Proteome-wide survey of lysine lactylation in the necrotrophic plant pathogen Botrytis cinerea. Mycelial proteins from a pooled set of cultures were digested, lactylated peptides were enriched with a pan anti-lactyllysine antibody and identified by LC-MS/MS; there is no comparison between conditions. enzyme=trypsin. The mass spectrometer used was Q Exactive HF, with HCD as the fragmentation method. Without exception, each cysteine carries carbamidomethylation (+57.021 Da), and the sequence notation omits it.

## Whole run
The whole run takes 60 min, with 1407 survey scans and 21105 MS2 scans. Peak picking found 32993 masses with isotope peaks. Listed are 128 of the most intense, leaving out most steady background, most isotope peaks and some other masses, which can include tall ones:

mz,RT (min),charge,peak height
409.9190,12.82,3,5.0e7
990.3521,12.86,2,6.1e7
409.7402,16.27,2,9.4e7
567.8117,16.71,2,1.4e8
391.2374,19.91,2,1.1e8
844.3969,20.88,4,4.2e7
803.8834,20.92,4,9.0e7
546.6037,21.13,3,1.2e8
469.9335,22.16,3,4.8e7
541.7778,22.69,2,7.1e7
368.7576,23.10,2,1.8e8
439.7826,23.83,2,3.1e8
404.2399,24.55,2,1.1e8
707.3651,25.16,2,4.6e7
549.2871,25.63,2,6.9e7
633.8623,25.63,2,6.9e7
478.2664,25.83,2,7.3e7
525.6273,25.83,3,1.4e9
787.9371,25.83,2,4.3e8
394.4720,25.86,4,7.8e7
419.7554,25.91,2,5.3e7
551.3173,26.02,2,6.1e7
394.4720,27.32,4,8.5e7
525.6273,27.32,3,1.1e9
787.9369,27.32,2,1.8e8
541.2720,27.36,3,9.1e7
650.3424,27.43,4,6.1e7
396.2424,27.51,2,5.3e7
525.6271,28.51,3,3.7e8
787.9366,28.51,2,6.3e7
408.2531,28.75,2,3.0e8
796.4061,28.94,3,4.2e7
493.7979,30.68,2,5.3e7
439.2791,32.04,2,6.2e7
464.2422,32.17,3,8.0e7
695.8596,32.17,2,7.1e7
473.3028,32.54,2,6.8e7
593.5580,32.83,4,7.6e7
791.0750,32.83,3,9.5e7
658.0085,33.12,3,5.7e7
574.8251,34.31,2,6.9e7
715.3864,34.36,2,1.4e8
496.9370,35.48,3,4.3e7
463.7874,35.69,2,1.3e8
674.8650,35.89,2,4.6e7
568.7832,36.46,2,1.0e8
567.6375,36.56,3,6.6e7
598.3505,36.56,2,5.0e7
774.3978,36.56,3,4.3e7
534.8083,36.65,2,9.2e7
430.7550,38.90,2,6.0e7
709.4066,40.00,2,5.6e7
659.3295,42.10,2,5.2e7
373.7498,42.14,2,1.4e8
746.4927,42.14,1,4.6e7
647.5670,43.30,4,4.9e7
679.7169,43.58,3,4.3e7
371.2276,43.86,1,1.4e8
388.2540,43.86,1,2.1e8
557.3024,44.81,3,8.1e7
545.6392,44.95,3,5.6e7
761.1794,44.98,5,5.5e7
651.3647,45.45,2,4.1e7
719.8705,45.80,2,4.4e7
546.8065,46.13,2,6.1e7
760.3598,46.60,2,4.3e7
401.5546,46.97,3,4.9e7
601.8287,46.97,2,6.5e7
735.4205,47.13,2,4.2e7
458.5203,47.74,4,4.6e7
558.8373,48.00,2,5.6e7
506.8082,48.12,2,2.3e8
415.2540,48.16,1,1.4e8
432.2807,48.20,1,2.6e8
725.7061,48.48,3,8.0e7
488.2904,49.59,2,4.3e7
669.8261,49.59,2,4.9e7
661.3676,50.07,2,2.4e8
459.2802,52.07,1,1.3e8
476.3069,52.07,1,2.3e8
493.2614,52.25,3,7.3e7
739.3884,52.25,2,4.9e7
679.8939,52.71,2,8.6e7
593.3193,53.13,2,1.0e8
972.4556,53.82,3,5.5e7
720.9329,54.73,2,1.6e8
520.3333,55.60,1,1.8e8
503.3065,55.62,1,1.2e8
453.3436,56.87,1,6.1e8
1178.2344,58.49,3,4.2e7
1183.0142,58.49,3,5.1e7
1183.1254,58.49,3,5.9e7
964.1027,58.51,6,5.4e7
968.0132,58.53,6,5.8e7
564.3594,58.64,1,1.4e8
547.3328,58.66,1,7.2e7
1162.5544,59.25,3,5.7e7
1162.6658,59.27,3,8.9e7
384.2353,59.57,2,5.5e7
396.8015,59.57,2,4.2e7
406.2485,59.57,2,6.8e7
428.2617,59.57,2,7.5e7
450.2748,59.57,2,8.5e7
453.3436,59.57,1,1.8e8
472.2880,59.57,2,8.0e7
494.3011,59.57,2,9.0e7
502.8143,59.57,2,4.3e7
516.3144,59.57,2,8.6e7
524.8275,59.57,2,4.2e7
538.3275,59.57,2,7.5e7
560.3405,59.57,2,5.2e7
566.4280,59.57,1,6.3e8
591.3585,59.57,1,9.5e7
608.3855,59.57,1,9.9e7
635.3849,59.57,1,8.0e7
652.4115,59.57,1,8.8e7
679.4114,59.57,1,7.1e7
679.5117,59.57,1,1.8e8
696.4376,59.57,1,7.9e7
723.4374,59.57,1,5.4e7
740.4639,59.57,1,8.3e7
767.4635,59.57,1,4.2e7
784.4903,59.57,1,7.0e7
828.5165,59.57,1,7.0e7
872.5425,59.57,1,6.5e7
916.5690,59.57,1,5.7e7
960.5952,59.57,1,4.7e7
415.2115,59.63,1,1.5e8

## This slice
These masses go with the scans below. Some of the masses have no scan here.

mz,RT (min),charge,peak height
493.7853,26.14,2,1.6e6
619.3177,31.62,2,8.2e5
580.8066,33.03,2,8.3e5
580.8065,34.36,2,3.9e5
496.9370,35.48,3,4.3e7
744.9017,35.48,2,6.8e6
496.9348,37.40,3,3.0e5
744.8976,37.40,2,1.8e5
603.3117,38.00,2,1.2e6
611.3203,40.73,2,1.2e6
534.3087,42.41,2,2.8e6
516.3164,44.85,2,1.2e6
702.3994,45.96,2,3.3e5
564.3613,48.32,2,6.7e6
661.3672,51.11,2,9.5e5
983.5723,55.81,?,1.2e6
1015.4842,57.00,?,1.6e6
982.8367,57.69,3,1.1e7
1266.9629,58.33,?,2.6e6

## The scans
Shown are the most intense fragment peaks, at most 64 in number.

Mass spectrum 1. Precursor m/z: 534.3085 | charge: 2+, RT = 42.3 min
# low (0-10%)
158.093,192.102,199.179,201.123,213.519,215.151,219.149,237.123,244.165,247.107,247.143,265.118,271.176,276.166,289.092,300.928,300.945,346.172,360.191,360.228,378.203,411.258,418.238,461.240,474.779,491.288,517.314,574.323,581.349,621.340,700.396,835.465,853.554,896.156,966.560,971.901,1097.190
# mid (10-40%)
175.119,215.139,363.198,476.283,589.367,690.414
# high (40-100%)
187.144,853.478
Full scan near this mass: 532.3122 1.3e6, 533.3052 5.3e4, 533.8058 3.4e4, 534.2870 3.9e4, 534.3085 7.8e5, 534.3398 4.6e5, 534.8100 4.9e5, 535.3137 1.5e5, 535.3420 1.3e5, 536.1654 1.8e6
Interpreted peaks: 175.119 [y1 +R]; 276.166 [y2 +T]; 363.198 [y3 +S]; 476.283 [y4 +I]; 589.367 [y5 +L]; 690.414 [y6 +T]; 853.478 [y7 +Y]; 966.560 [y8 +L]; 215.139 [b2 +TL]; 378.203 [b3 +Y]; 158.093 [y1-NH3]; 346.172 [y3-NH3]; 835.465 [y7-H2O]; 418.238 [y7-H2O^2]; 474.779 [y8-H2O^2]; 360.191 [b3-H2O]; 461.240 [b4-H2O]; 574.323 [b5-H2O]; 187.144 [a2]; 201.123 [internal-IS]; 237.123 [internal-YT-CO]; 247.107 [internal-YT-H2O]; 265.118 [internal-YT]; 491.288 [internal-LYTL]
Candidate: TLYTLISTR
Estimated probability: 0.99

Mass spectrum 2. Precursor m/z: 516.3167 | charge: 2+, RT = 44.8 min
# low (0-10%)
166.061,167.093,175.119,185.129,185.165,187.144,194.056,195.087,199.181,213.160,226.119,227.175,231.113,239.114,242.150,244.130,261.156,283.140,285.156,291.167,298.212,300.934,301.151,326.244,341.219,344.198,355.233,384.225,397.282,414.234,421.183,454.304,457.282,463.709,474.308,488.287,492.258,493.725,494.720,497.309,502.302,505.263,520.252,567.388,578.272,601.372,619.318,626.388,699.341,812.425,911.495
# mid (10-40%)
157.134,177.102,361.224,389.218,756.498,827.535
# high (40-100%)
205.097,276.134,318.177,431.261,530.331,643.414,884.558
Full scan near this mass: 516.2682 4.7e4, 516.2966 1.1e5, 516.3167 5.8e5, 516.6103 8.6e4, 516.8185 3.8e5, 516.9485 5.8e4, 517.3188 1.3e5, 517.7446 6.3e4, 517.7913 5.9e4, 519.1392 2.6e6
Interpreted peaks: 261.156 [y2 +NK]; 318.177 [y3 +G]; 431.261 [y4 +I]; 530.331 [y5 +V]; 643.414 [y6 +I]; 756.498 [y7 +I]; 827.535 [y8 +A]; 884.558 [y9 +G]; 205.097 [b2 +FG]; 276.134 [b3 +A]; 389.218 [b4 +I]; 502.302 [b5 +I]; 601.372 [b6 +V]; 244.130 [y2-NH3]; 301.151 [y3-NH3]; 414.234 [y4-NH3]; 626.388 [y6-NH3]; 177.102 [a2]; 361.224 [a4]; 474.308 [a5]; 157.134 [internal-AI-CO]; 185.129 [internal-AI]; 185.165 [internal-IV-CO]; 199.181 [internal-II-CO]; 213.160 [internal-IV]; 227.175 [internal-II]; 242.150 [internal-GAI]; 285.156 [internal-IGN]; 298.212 [internal-AII]; 326.244 [internal-IIV]; 355.233 [internal-GAII]; 384.225 [internal-VIGN]; 397.282 [internal-AIIV]
Candidate: FGAIIVIGNK
Estimated probability: 0.99

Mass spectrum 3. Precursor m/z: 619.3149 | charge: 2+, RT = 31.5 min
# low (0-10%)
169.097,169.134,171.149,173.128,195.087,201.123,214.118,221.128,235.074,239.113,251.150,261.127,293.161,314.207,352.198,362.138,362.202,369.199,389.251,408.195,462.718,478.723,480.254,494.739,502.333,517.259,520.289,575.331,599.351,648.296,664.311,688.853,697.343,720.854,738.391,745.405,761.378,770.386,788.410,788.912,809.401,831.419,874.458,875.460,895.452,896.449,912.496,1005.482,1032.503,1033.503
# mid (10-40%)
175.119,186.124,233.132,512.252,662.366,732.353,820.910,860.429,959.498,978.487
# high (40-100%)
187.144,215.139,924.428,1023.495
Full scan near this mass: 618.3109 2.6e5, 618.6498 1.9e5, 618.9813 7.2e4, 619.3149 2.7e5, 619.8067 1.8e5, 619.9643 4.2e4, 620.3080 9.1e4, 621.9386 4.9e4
Interpreted peaks: 175.119 [y1 +R]; 389.251 [y2 +K[+86.0368]]; 502.333 [y3 +L]; 662.366 [y4 +C]; 809.401 [y5 +M[+15.9949]]; 924.428 [y6 +D]; 462.718 [y6^2]; 1023.495 [y7 +V]; 512.252 [y7^2]; 215.139 [b2 +TI]; 314.207 [b3 +V]; 745.405 [y5-CH4SO]; 860.429 [y6-CH4SO]; 959.498 [y7-CH4SO]; 1005.482 [y7-H2O]; 480.254 [y7-CH4SO^2]; 187.144 [a2]; 362.138 [internal-VDM[+15.9949]]
Candidate: TIVDM[+15.9949]CLK[+86.0368]R
Estimated probability: 0.90

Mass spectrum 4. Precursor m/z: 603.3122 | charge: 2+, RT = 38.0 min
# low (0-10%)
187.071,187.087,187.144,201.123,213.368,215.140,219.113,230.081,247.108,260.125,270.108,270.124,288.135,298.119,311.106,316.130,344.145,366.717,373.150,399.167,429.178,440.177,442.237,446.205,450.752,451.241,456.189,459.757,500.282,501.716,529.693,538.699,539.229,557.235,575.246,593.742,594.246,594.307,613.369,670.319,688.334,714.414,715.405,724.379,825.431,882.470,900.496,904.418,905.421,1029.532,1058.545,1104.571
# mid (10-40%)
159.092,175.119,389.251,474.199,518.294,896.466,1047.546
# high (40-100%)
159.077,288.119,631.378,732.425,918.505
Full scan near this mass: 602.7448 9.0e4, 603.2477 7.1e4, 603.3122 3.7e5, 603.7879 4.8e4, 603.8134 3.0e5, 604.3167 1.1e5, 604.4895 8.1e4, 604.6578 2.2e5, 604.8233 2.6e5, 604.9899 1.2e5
Interpreted peaks: 175.119 [y1 +R]; 389.251 [y2 +K[+86.0368]]; 518.294 [y3 +E]; 631.378 [y4 +L]; 732.425 [y5 +T]; 366.717 [y5^2]; 918.505 [y6 +W]; 459.757 [y6^2]; 1047.546 [y7 +E]; 1104.571 [y8 +G]; 159.077 [b2 +TG]; 288.119 [b3 +E]; 474.199 [b4 +W]; 575.246 [b5 +T]; 688.334 [b6 +L]; 500.282 [y3-H2O]; 613.369 [y4-H2O]; 714.414 [y5-H2O]; 715.405 [y5-NH3]; 900.496 [y6-H2O]; 450.752 [y6-H2O^2]; 451.241 [y6-NH3^2]; 1029.532 [y7-H2O]; 270.108 [b3-H2O]; 456.189 [b4-H2O]; 557.235 [b5-H2O]; 670.319 [b6-H2O]; 260.125 [a3]; 446.205 [a4]; 594.307 [precursor-H2O^2]; 187.071 [internal-GE]; 187.144 [internal-TL-CO]; 215.140 [internal-TL]; 270.124 [internal-WT-H2O]; 288.135 [internal-WT]; 298.119 [internal-EW-H2O]; 316.130 [internal-EW]; 373.150 [internal-GEW]; 159.092 [immonium W]
Candidate: TGEWTLEK[+86.0368]R
Estimated probability: 0.90

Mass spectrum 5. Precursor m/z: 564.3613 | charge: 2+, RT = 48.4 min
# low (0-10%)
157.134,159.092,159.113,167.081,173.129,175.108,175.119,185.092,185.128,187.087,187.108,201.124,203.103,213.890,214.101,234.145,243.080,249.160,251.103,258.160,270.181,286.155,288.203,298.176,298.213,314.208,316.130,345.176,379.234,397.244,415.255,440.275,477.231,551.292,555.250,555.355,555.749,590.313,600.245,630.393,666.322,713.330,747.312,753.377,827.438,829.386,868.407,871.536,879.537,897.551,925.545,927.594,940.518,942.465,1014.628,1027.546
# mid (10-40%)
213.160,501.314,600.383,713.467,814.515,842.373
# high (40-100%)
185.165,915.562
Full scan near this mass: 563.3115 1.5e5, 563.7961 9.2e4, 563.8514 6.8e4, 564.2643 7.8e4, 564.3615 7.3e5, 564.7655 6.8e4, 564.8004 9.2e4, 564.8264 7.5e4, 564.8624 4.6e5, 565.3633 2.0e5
Interpreted peaks: 175.119 [y1 +R]; 288.203 [y2 +L]; 501.314 [y4 +NV]; 600.383 [y5 +V]; 713.467 [y6 +L]; 814.515 [y7 +T]; 915.562 [y8 +T]; 1014.628 [y9 +V]; 213.160 [b2 +IV]; 314.208 [b3 +T]; 415.255 [b4 +T]; 897.551 [y8-H2O]; 397.244 [b4-H2O]; 185.165 [a2]; 555.355 [precursor-H2O^2]; 173.129 [internal-VT-CO]; 175.108 [internal-TT-CO]; 185.092 [internal-TT-H2O]; 201.124 [internal-VT]; 203.103 [internal-TT]
Candidate: IVTTLVNVLR
Estimated probability: 0.99

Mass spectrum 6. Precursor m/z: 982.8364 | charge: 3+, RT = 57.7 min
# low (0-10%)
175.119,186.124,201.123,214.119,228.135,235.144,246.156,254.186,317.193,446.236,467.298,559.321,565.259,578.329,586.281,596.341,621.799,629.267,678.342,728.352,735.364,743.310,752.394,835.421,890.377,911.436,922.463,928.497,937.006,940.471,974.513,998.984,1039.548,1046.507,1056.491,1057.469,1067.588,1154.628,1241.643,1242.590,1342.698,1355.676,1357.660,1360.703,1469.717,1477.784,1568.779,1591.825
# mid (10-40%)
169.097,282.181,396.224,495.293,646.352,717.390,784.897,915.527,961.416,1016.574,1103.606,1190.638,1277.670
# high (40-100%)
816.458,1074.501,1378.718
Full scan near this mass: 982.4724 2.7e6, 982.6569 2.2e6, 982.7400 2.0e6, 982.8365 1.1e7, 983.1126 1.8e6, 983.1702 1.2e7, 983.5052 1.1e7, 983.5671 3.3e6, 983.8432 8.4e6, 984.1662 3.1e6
Interpreted peaks: 175.119 [y1 +R]; 246.156 [y2 +A]; 317.193 [y3 +A]; 446.236 [y4 +E]; 559.321 [y5 +L]; 646.352 [y6 +S]; 717.390 [y7 +A]; 816.458 [y8 +V]; 915.527 [y9 +V]; 1016.574 [y10 +T]; 1103.606 [y11 +S]; 1190.638 [y12 +S]; 1277.670 [y13 +S]; 1378.718 [y14 +T]; 1477.784 [y15 +V]; 1591.825 [y16 +N]; 937.006 [y19^2 +PAI]; 629.267 [b5]; 743.310 [b6 +N]; 890.377 [b7 +F]; 961.416 [b8 +A]; 1074.501 [b9 +I]; 586.281 [b10^2 +P]; 1242.590 [b11 +A]; 621.799 [b11^2]; 1355.676 [b12 +I]; 678.342 [b12^2]; 1469.717 [b13 +N]; 735.364 [b13^2]; 1568.779 [b14 +V]; 784.897 [b14^2]; 835.421 [b15^2 +T]; 1360.703 [y14-H2O]; 928.497 [y19-NH3^2]; 1056.491 [b9-H2O]; 1057.469 [b9-NH3]; 1046.507 [a9]; 169.097 [internal-PA]; 186.124 [internal-NV-CO]; 201.123 [internal-VT]; 214.119 [internal-NV]; 228.135 [internal-IN]; 282.181 [internal-AIP]; 396.224 [internal-PAIN]; 495.293 [internal-PAINV]; 596.341 [internal-PAINVT]
Candidate: YAQEHNFAIPAINVTSSSTVVASLEAAR
Estimated probability: 0.99

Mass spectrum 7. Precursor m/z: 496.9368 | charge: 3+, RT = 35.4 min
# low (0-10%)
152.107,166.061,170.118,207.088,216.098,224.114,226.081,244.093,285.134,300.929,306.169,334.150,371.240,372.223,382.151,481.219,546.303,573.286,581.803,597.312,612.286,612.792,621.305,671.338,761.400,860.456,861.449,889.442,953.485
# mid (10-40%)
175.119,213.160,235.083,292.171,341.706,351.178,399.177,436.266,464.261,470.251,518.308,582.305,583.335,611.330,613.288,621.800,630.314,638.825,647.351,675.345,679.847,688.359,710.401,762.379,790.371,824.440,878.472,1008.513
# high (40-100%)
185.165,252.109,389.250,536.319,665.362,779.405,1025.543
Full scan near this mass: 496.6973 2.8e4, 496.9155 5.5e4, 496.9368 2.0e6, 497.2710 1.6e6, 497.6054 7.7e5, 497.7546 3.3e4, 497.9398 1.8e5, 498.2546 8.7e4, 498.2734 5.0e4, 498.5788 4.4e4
Interpreted peaks: 175.119 [y1 +R]; 389.250 [y2 +K[+86.0368]]; 536.319 [y3 +F]; 665.362 [y4 +E]; 779.405 [y5 +N]; 878.472 [y6 +V]; 1025.543 [y7 +F]; 581.803 [y8^2 +H]; 638.825 [y9^2 +N]; 688.359 [y10^2 +V]; 213.160 [b2 +LV]; 464.261 [b4 +NH]; 611.330 [b5 +F]; 306.169 [b5^2]; 710.401 [b6 +V]; 824.440 [b7 +N]; 953.485 [b8 +E]; 371.240 [y2-H2O]; 372.223 [y2-NH3]; 518.308 [y3-H2O]; 647.351 [y4-H2O]; 761.400 [y5-H2O]; 762.379 [y5-NH3]; 860.456 [y6-H2O]; 861.449 [y6-NH3]; 1008.513 [y7-NH3]; 573.286 [y8-NH3^2]; 630.314 [y9-NH3^2]; 679.847 [y10-NH3^2]; 185.165 [a2]; 436.266 [a4]; 583.335 [a5]; 216.098 [internal-NE-CO]; 224.114 [internal-NH-CO]; 226.081 [internal-NE-H2O]; 244.093 [internal-NE]; 252.109 [internal-NH]; 285.134 [internal-HF]; 351.178 [internal-VNH]; 399.177 [internal-NHF]; 582.305 [y8^2 iso1]
Candidate: LVNHFVNEFK[+86.0368]R
Estimated probability: 0.90

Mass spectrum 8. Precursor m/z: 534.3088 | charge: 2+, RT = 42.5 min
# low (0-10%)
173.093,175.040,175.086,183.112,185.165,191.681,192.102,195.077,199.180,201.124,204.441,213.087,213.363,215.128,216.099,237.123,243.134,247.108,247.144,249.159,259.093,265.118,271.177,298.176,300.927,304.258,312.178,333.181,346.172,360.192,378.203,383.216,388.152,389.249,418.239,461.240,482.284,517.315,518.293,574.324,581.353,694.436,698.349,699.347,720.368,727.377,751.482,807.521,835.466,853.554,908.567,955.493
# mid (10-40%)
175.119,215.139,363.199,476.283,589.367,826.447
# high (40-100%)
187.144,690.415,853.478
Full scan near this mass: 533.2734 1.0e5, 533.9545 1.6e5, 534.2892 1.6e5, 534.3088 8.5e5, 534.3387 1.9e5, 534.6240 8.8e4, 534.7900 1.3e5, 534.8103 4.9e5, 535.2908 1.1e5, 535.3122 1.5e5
The same precursor as scan 1 and at about the same time. The peaks in common include that scan's b2, b3, y1, y3, y4, y5, y6 and y7.
Interpreted peaks: 175.119 [y1 +R]; 363.199 [y3 +ST]; 476.283 [y4 +I]; 589.367 [y5 +L]; 690.415 [y6 +T]; 853.478 [y7 +Y]; 215.139 [b2 +TL]; 378.203 [b3 +Y]; 346.172 [y3-NH3]; 835.466 [y7-H2O]; 418.239 [y7-H2O^2]; 360.192 [b3-H2O]; 461.240 [b4-H2O]; 574.324 [b5-H2O]; 187.144 [a2]; 183.112 [internal-IS-H2O]; 201.124 [internal-IS]; 237.123 [internal-YT-CO]; 247.108 [internal-YT-H2O]; 265.118 [internal-YT]
Candidate: TLYTLISTR
Estimated probability: 0.99

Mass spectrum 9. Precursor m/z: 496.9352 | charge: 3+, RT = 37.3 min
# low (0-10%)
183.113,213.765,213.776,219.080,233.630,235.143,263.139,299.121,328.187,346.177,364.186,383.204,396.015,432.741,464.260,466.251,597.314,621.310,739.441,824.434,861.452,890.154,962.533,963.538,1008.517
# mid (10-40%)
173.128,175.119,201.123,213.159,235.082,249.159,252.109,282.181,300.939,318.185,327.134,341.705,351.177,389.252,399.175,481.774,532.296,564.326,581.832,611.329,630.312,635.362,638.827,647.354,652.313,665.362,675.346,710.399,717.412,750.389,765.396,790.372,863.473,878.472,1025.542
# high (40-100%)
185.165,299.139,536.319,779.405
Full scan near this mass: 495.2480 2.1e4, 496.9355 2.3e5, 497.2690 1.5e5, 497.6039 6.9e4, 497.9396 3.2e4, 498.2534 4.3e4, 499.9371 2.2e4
The same precursor as scan 7, but 2 min later. The peaks in common include that scan's y1, y2, y3, y4, y5, y6, y7 and y9^2.
Interpreted peaks: 175.119 [y1 +R]; 389.252 [y2 +K[+86.0368]]; 536.319 [y3 +F]; 665.362 [y4 +E]; 779.405 [y5 +N]; 878.472 [y6 +V]; 1025.542 [y7 +F]; 638.827 [y9^2 +NH]; 213.159 [b2 +LV]; 464.260 [b4 +NH]; 611.329 [b5 +F]; 710.399 [b6 +V]; 824.434 [b7 +N]; 647.354 [y4-H2O]; 861.452 [y6-NH3]; 1008.517 [y7-NH3]; 630.312 [y9-NH3^2]; 185.165 [a2]; 351.177 [internal-VNH]; 399.175 [internal-NHF]
Candidate: LVNHFVNEFK[+86.0368]R
Estimated probability: 0.90

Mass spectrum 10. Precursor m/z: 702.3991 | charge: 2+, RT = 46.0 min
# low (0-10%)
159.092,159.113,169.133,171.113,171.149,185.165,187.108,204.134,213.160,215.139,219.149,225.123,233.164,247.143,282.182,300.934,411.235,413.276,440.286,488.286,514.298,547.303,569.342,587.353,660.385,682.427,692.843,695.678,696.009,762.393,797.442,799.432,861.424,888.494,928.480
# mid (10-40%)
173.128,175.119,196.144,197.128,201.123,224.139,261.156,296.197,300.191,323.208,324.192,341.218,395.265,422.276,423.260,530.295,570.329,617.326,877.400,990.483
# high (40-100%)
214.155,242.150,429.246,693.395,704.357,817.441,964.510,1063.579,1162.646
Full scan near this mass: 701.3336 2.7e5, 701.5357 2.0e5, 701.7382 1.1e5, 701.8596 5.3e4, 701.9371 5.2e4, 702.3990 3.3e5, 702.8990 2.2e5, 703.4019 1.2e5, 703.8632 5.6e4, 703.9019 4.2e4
Interpreted peaks: 204.134 [y2 +GK]; 261.156 [y3 +G]; 429.246 [y5 +PA]; 530.295 [y6 +T]; 617.326 [y7 +S]; 704.357 [y8 +S]; 817.441 [y9 +L]; 964.510 [y10 +F]; 1063.579 [y11 +V]; 1162.646 [y12 +V]; 242.150 [b2 +QI]; 341.218 [b3 +V]; 440.286 [b4 +V]; 587.353 [b5 +F]; 187.108 [y2-NH3]; 799.432 [y9-H2O]; 224.139 [b2-H2O]; 225.123 [b2-NH3]; 323.208 [b3-H2O]; 324.192 [b3-NH3]; 422.276 [b4-H2O]; 423.260 [b4-NH3]; 569.342 [b5-H2O]; 570.329 [b5-NH3]; 682.427 [b6-H2O]; 214.155 [a2]; 693.395 [precursor-H2O^2]; 173.128 [internal-LS-CO]; 185.165 [internal-IV-CO]; 201.123 [internal-LS]; 213.160 [internal-IV]; 219.149 [internal-VF-CO]; 247.143 [internal-VF]
Candidate: QIVVFLSSTPAGGK
Estimated probability: 0.99

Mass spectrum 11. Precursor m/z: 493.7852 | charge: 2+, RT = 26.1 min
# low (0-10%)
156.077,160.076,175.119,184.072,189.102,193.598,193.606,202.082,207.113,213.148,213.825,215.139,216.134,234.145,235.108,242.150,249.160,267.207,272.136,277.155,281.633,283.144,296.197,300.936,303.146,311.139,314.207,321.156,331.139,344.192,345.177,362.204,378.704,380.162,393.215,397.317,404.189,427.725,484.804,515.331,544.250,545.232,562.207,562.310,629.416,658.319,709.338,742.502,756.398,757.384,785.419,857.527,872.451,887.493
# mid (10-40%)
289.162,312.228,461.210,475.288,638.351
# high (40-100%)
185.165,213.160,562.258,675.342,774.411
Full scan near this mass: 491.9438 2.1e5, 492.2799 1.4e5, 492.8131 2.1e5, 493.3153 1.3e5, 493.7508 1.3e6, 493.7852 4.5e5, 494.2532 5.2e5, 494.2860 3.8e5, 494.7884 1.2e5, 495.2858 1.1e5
Interpreted peaks: 175.119 [y1 +R]; 289.162 [y2 +N]; 404.189 [y3 +D]; 461.210 [y4 +G]; 562.258 [y5 +T]; 281.633 [y5^2]; 675.342 [y6 +I]; 774.411 [y7 +V]; 887.493 [y8 +I]; 213.160 [b2 +VI]; 312.228 [b3 +V]; 272.136 [y2-NH3]; 544.250 [y5-H2O]; 545.232 [y5-NH3]; 658.319 [y6-NH3]; 756.398 [y7-H2O]; 757.384 [y7-NH3]; 378.704 [y7-H2O^2]; 185.165 [a2]; 215.139 [internal-IT]; 296.197 [internal-VIT-H2O]; 314.207 [internal-VIT]
Candidate: VIVITGDNR
Estimated probability: 0.99

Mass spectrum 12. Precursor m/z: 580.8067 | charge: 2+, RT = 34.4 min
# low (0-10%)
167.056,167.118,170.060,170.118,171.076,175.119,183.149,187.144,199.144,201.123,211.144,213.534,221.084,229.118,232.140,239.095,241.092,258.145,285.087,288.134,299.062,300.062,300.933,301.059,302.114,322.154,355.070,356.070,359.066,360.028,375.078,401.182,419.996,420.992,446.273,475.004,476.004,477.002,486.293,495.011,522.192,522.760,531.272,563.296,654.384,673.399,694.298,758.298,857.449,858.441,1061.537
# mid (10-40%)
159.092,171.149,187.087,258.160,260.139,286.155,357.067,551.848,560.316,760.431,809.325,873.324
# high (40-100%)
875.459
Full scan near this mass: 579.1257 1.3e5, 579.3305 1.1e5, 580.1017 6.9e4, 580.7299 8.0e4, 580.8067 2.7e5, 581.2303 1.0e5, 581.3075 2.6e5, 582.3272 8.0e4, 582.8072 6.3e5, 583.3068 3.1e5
Interpreted peaks: 175.119 [y1 +R]; 232.140 [y2 +G]; 446.273 [y3 +K[+86.0368]]; 560.316 [y4 +N]; 673.399 [y5 +I]; 760.431 [y6 +S]; 875.459 [y7 +D]; 1061.537 [y8 +W]; 531.272 [y8^2]; 286.155 [b2 +VW]; 401.182 [b3 +D]; 857.449 [y7-H2O]; 522.760 [y8-NH3^2]; 258.160 [a2]; 201.123 [internal-SI]; 302.114 [internal-WD]; 159.092 [immonium W]
Candidate: VWDSINK[+86.0368]GR
Estimated probability: 0.90

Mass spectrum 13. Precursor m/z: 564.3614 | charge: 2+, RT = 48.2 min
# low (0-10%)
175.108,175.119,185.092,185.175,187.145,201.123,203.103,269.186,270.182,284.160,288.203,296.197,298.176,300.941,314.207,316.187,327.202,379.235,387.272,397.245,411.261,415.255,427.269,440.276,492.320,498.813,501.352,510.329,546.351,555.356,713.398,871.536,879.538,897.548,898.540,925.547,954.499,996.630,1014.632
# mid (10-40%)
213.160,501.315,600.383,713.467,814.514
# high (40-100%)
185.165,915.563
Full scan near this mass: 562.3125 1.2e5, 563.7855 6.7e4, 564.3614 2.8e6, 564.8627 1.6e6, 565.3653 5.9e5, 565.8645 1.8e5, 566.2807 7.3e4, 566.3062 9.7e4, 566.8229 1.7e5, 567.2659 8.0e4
The same precursor as scan 5 and at about the same time. The peaks in common include scan 5's y1, y2, y4, y5, y6, y7, y8 and y9.
Interpreted peaks: 175.119 [y1 +R]; 288.203 [y2 +L]; 387.272 [y3 +V]; 501.315 [y4 +N]; 600.383 [y5 +V]; 713.467 [y6 +L]; 814.514 [y7 +T]; 915.563 [y8 +T]; 1014.632 [y9 +V]; 213.160 [b2 +IV]; 314.207 [b3 +T]; 415.255 [b4 +T]; 897.548 [y8-H2O]; 898.540 [y8-NH3]; 996.630 [y9-H2O]; 498.813 [y9-H2O^2]; 296.197 [b3-H2O]; 397.245 [b4-H2O]; 510.329 [b5-H2O]; 185.165 [a2]; 555.356 [precursor-H2O^2]; 175.108 [internal-TT-CO]; 185.092 [internal-TT-H2O]; 201.123 [internal-VT]; 203.103 [internal-TT]; 298.176 [internal-TTL-H2O]; 316.187 [internal-TTL]; 327.202 [internal-LVN]
Candidate: IVTTLVNVLR
Estimated probability: 0.99

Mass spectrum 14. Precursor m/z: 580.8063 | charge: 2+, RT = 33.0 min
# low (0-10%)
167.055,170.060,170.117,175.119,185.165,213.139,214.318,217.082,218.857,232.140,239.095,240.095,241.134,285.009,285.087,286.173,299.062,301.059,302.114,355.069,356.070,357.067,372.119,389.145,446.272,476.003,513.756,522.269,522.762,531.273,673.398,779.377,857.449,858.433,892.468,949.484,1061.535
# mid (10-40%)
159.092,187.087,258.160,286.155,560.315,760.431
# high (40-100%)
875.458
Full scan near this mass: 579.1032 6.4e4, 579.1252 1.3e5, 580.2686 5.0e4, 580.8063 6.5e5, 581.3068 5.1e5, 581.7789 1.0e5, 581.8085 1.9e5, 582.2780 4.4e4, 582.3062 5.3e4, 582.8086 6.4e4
Same precursor as scan 12. Recurring here: that scan's y2, y3, y4, y5, y6, y7, y8 and y8^2.
Interpreted peaks: 175.119 [y1 +R]; 232.140 [y2 +G]; 446.272 [y3 +K[+86.0368]]; 560.315 [y4 +N]; 673.398 [y5 +I]; 760.431 [y6 +S]; 875.458 [y7 +D]; 1061.535 [y8 +W]; 531.273 [y8^2]; 286.155 [b2 +VW]; 857.449 [y7-H2O]; 858.433 [y7-NH3]; 522.269 [y8-H2O^2]; 522.762 [y8-NH3^2]; 258.160 [a2]; 302.114 [internal-WD]; 389.145 [internal-WDS]; 159.092 [immonium W]
Candidate: VWDSINK[+86.0368]GR
Estimated probability: 0.90

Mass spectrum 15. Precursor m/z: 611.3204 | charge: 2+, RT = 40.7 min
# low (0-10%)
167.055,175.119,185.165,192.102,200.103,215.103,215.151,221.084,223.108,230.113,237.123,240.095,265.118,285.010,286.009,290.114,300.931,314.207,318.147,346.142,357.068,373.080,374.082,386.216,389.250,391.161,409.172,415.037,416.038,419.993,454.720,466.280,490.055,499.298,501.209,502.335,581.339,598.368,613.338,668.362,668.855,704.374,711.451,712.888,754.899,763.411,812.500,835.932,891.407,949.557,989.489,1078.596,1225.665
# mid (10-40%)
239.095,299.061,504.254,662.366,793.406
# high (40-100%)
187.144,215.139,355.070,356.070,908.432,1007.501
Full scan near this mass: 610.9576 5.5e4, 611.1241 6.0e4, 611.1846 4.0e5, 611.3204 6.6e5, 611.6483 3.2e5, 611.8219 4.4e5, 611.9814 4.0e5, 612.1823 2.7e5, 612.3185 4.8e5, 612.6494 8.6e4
Relative to scan 3, this peptide measures about 15.99 Da lighter. The peaks in common include that scan's b2, b3, y1, y2, y3 and y4. Moved by the same mass, divided by the ion's charge: that scan's y5 to 793.406, y6 to 908.432, y6^2 to 454.720, y7 to 1007.501, y7^2 to 504.254.
Interpreted peaks: 175.119 [y1 +R]; 389.250 [y2 +K[+86.0368]]; 502.335 [y3 +L]; 662.366 [y4 +C]; 793.406 [y5 +M]; 908.432 [y6 +D]; 454.720 [y6^2]; 1007.501 [y7 +V]; 504.254 [y7^2]; 215.139 [b2 +TI]; 314.207 [b3 +V]; 891.407 [y6-NH3]; 989.489 [y7-H2O]; 187.144 [a2]; 215.103 [internal-VD]; 346.142 [internal-VDM]
Candidate: TIVDMCLK[+86.0368]R
Estimated probability: 0.90

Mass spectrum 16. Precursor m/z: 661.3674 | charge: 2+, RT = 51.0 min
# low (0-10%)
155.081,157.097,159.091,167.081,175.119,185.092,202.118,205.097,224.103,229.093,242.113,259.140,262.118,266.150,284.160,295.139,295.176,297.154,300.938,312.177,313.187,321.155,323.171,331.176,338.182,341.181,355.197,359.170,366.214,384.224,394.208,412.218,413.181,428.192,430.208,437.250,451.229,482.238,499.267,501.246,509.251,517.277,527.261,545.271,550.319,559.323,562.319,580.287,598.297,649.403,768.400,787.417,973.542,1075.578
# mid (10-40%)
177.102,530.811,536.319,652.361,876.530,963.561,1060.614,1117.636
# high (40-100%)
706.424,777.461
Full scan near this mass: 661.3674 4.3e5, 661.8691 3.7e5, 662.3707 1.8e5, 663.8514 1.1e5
Interpreted peaks: 175.119 [y1 +R]; 338.182 [y2 +Y]; 437.250 [y3 +V]; 536.319 [y4 +V]; 649.403 [y5 +I]; 706.424 [y6 +G]; 777.461 [y7 +A]; 876.530 [y8 +V]; 963.561 [y9 +S]; 1060.614 [y10 +P]; 530.811 [y10^2]; 1117.636 [y11 +G]; 559.323 [y11^2]; 205.097 [b2 +GF]; 262.118 [b3 +G]; 359.170 [b4 +P]; 545.271 [b6 +SV]; 321.155 [y2-NH3]; 550.319 [y11-H2O^2]; 428.192 [b5-H2O]; 527.261 [b6-H2O]; 598.297 [b7-H2O]; 768.400 [b9-H2O]; 177.102 [a2]; 331.176 [a4]; 517.277 [a6]; 652.361 [precursor-H2O^2]; 155.081 [internal-GP]; 157.097 [internal-PS-CO]; 167.081 [internal-PS-H2O]; 185.092 [internal-PS]; 224.103 [internal-GPS-H2O]; 242.113 [internal-GPS]; 266.150 [internal-PSV-H2O]; 284.160 [internal-PSV]; 341.181 [internal-GPSV]; 355.197 [internal-PSVA]; 412.218 [internal-PSVAG]
Candidate: GFGPSVAGIVVYR
Estimated probability: 0.99

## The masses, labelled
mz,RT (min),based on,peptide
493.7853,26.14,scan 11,VIVITGDNR
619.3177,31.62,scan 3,TIVDM[+15.9949]CLK[+86.0368]R
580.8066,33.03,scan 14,VWDSINK[+86.0368]GR
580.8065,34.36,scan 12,VWDSINK[+86.0368]GR
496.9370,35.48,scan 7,LVNHFVNEFK[+86.0368]R
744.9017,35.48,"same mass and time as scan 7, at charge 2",LVNHFVNEFK[+86.0368]R
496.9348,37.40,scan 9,LVNHFVNEFK[+86.0368]R
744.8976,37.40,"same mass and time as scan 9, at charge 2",LVNHFVNEFK[+86.0368]R
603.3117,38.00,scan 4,TGEWTLEK[+86.0368]R
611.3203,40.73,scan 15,TIVDMCLK[+86.0368]R
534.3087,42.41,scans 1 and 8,TLYTLISTR
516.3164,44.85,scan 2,FGAIIVIGNK
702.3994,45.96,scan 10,QIVVFLSSTPAGGK
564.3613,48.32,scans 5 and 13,IVTTLVNVLR
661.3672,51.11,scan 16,GFGPSVAGIVVYR
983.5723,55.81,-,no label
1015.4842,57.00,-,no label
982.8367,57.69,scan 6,YAQEHNFAIPAINVTSSSTVVASLEAAR
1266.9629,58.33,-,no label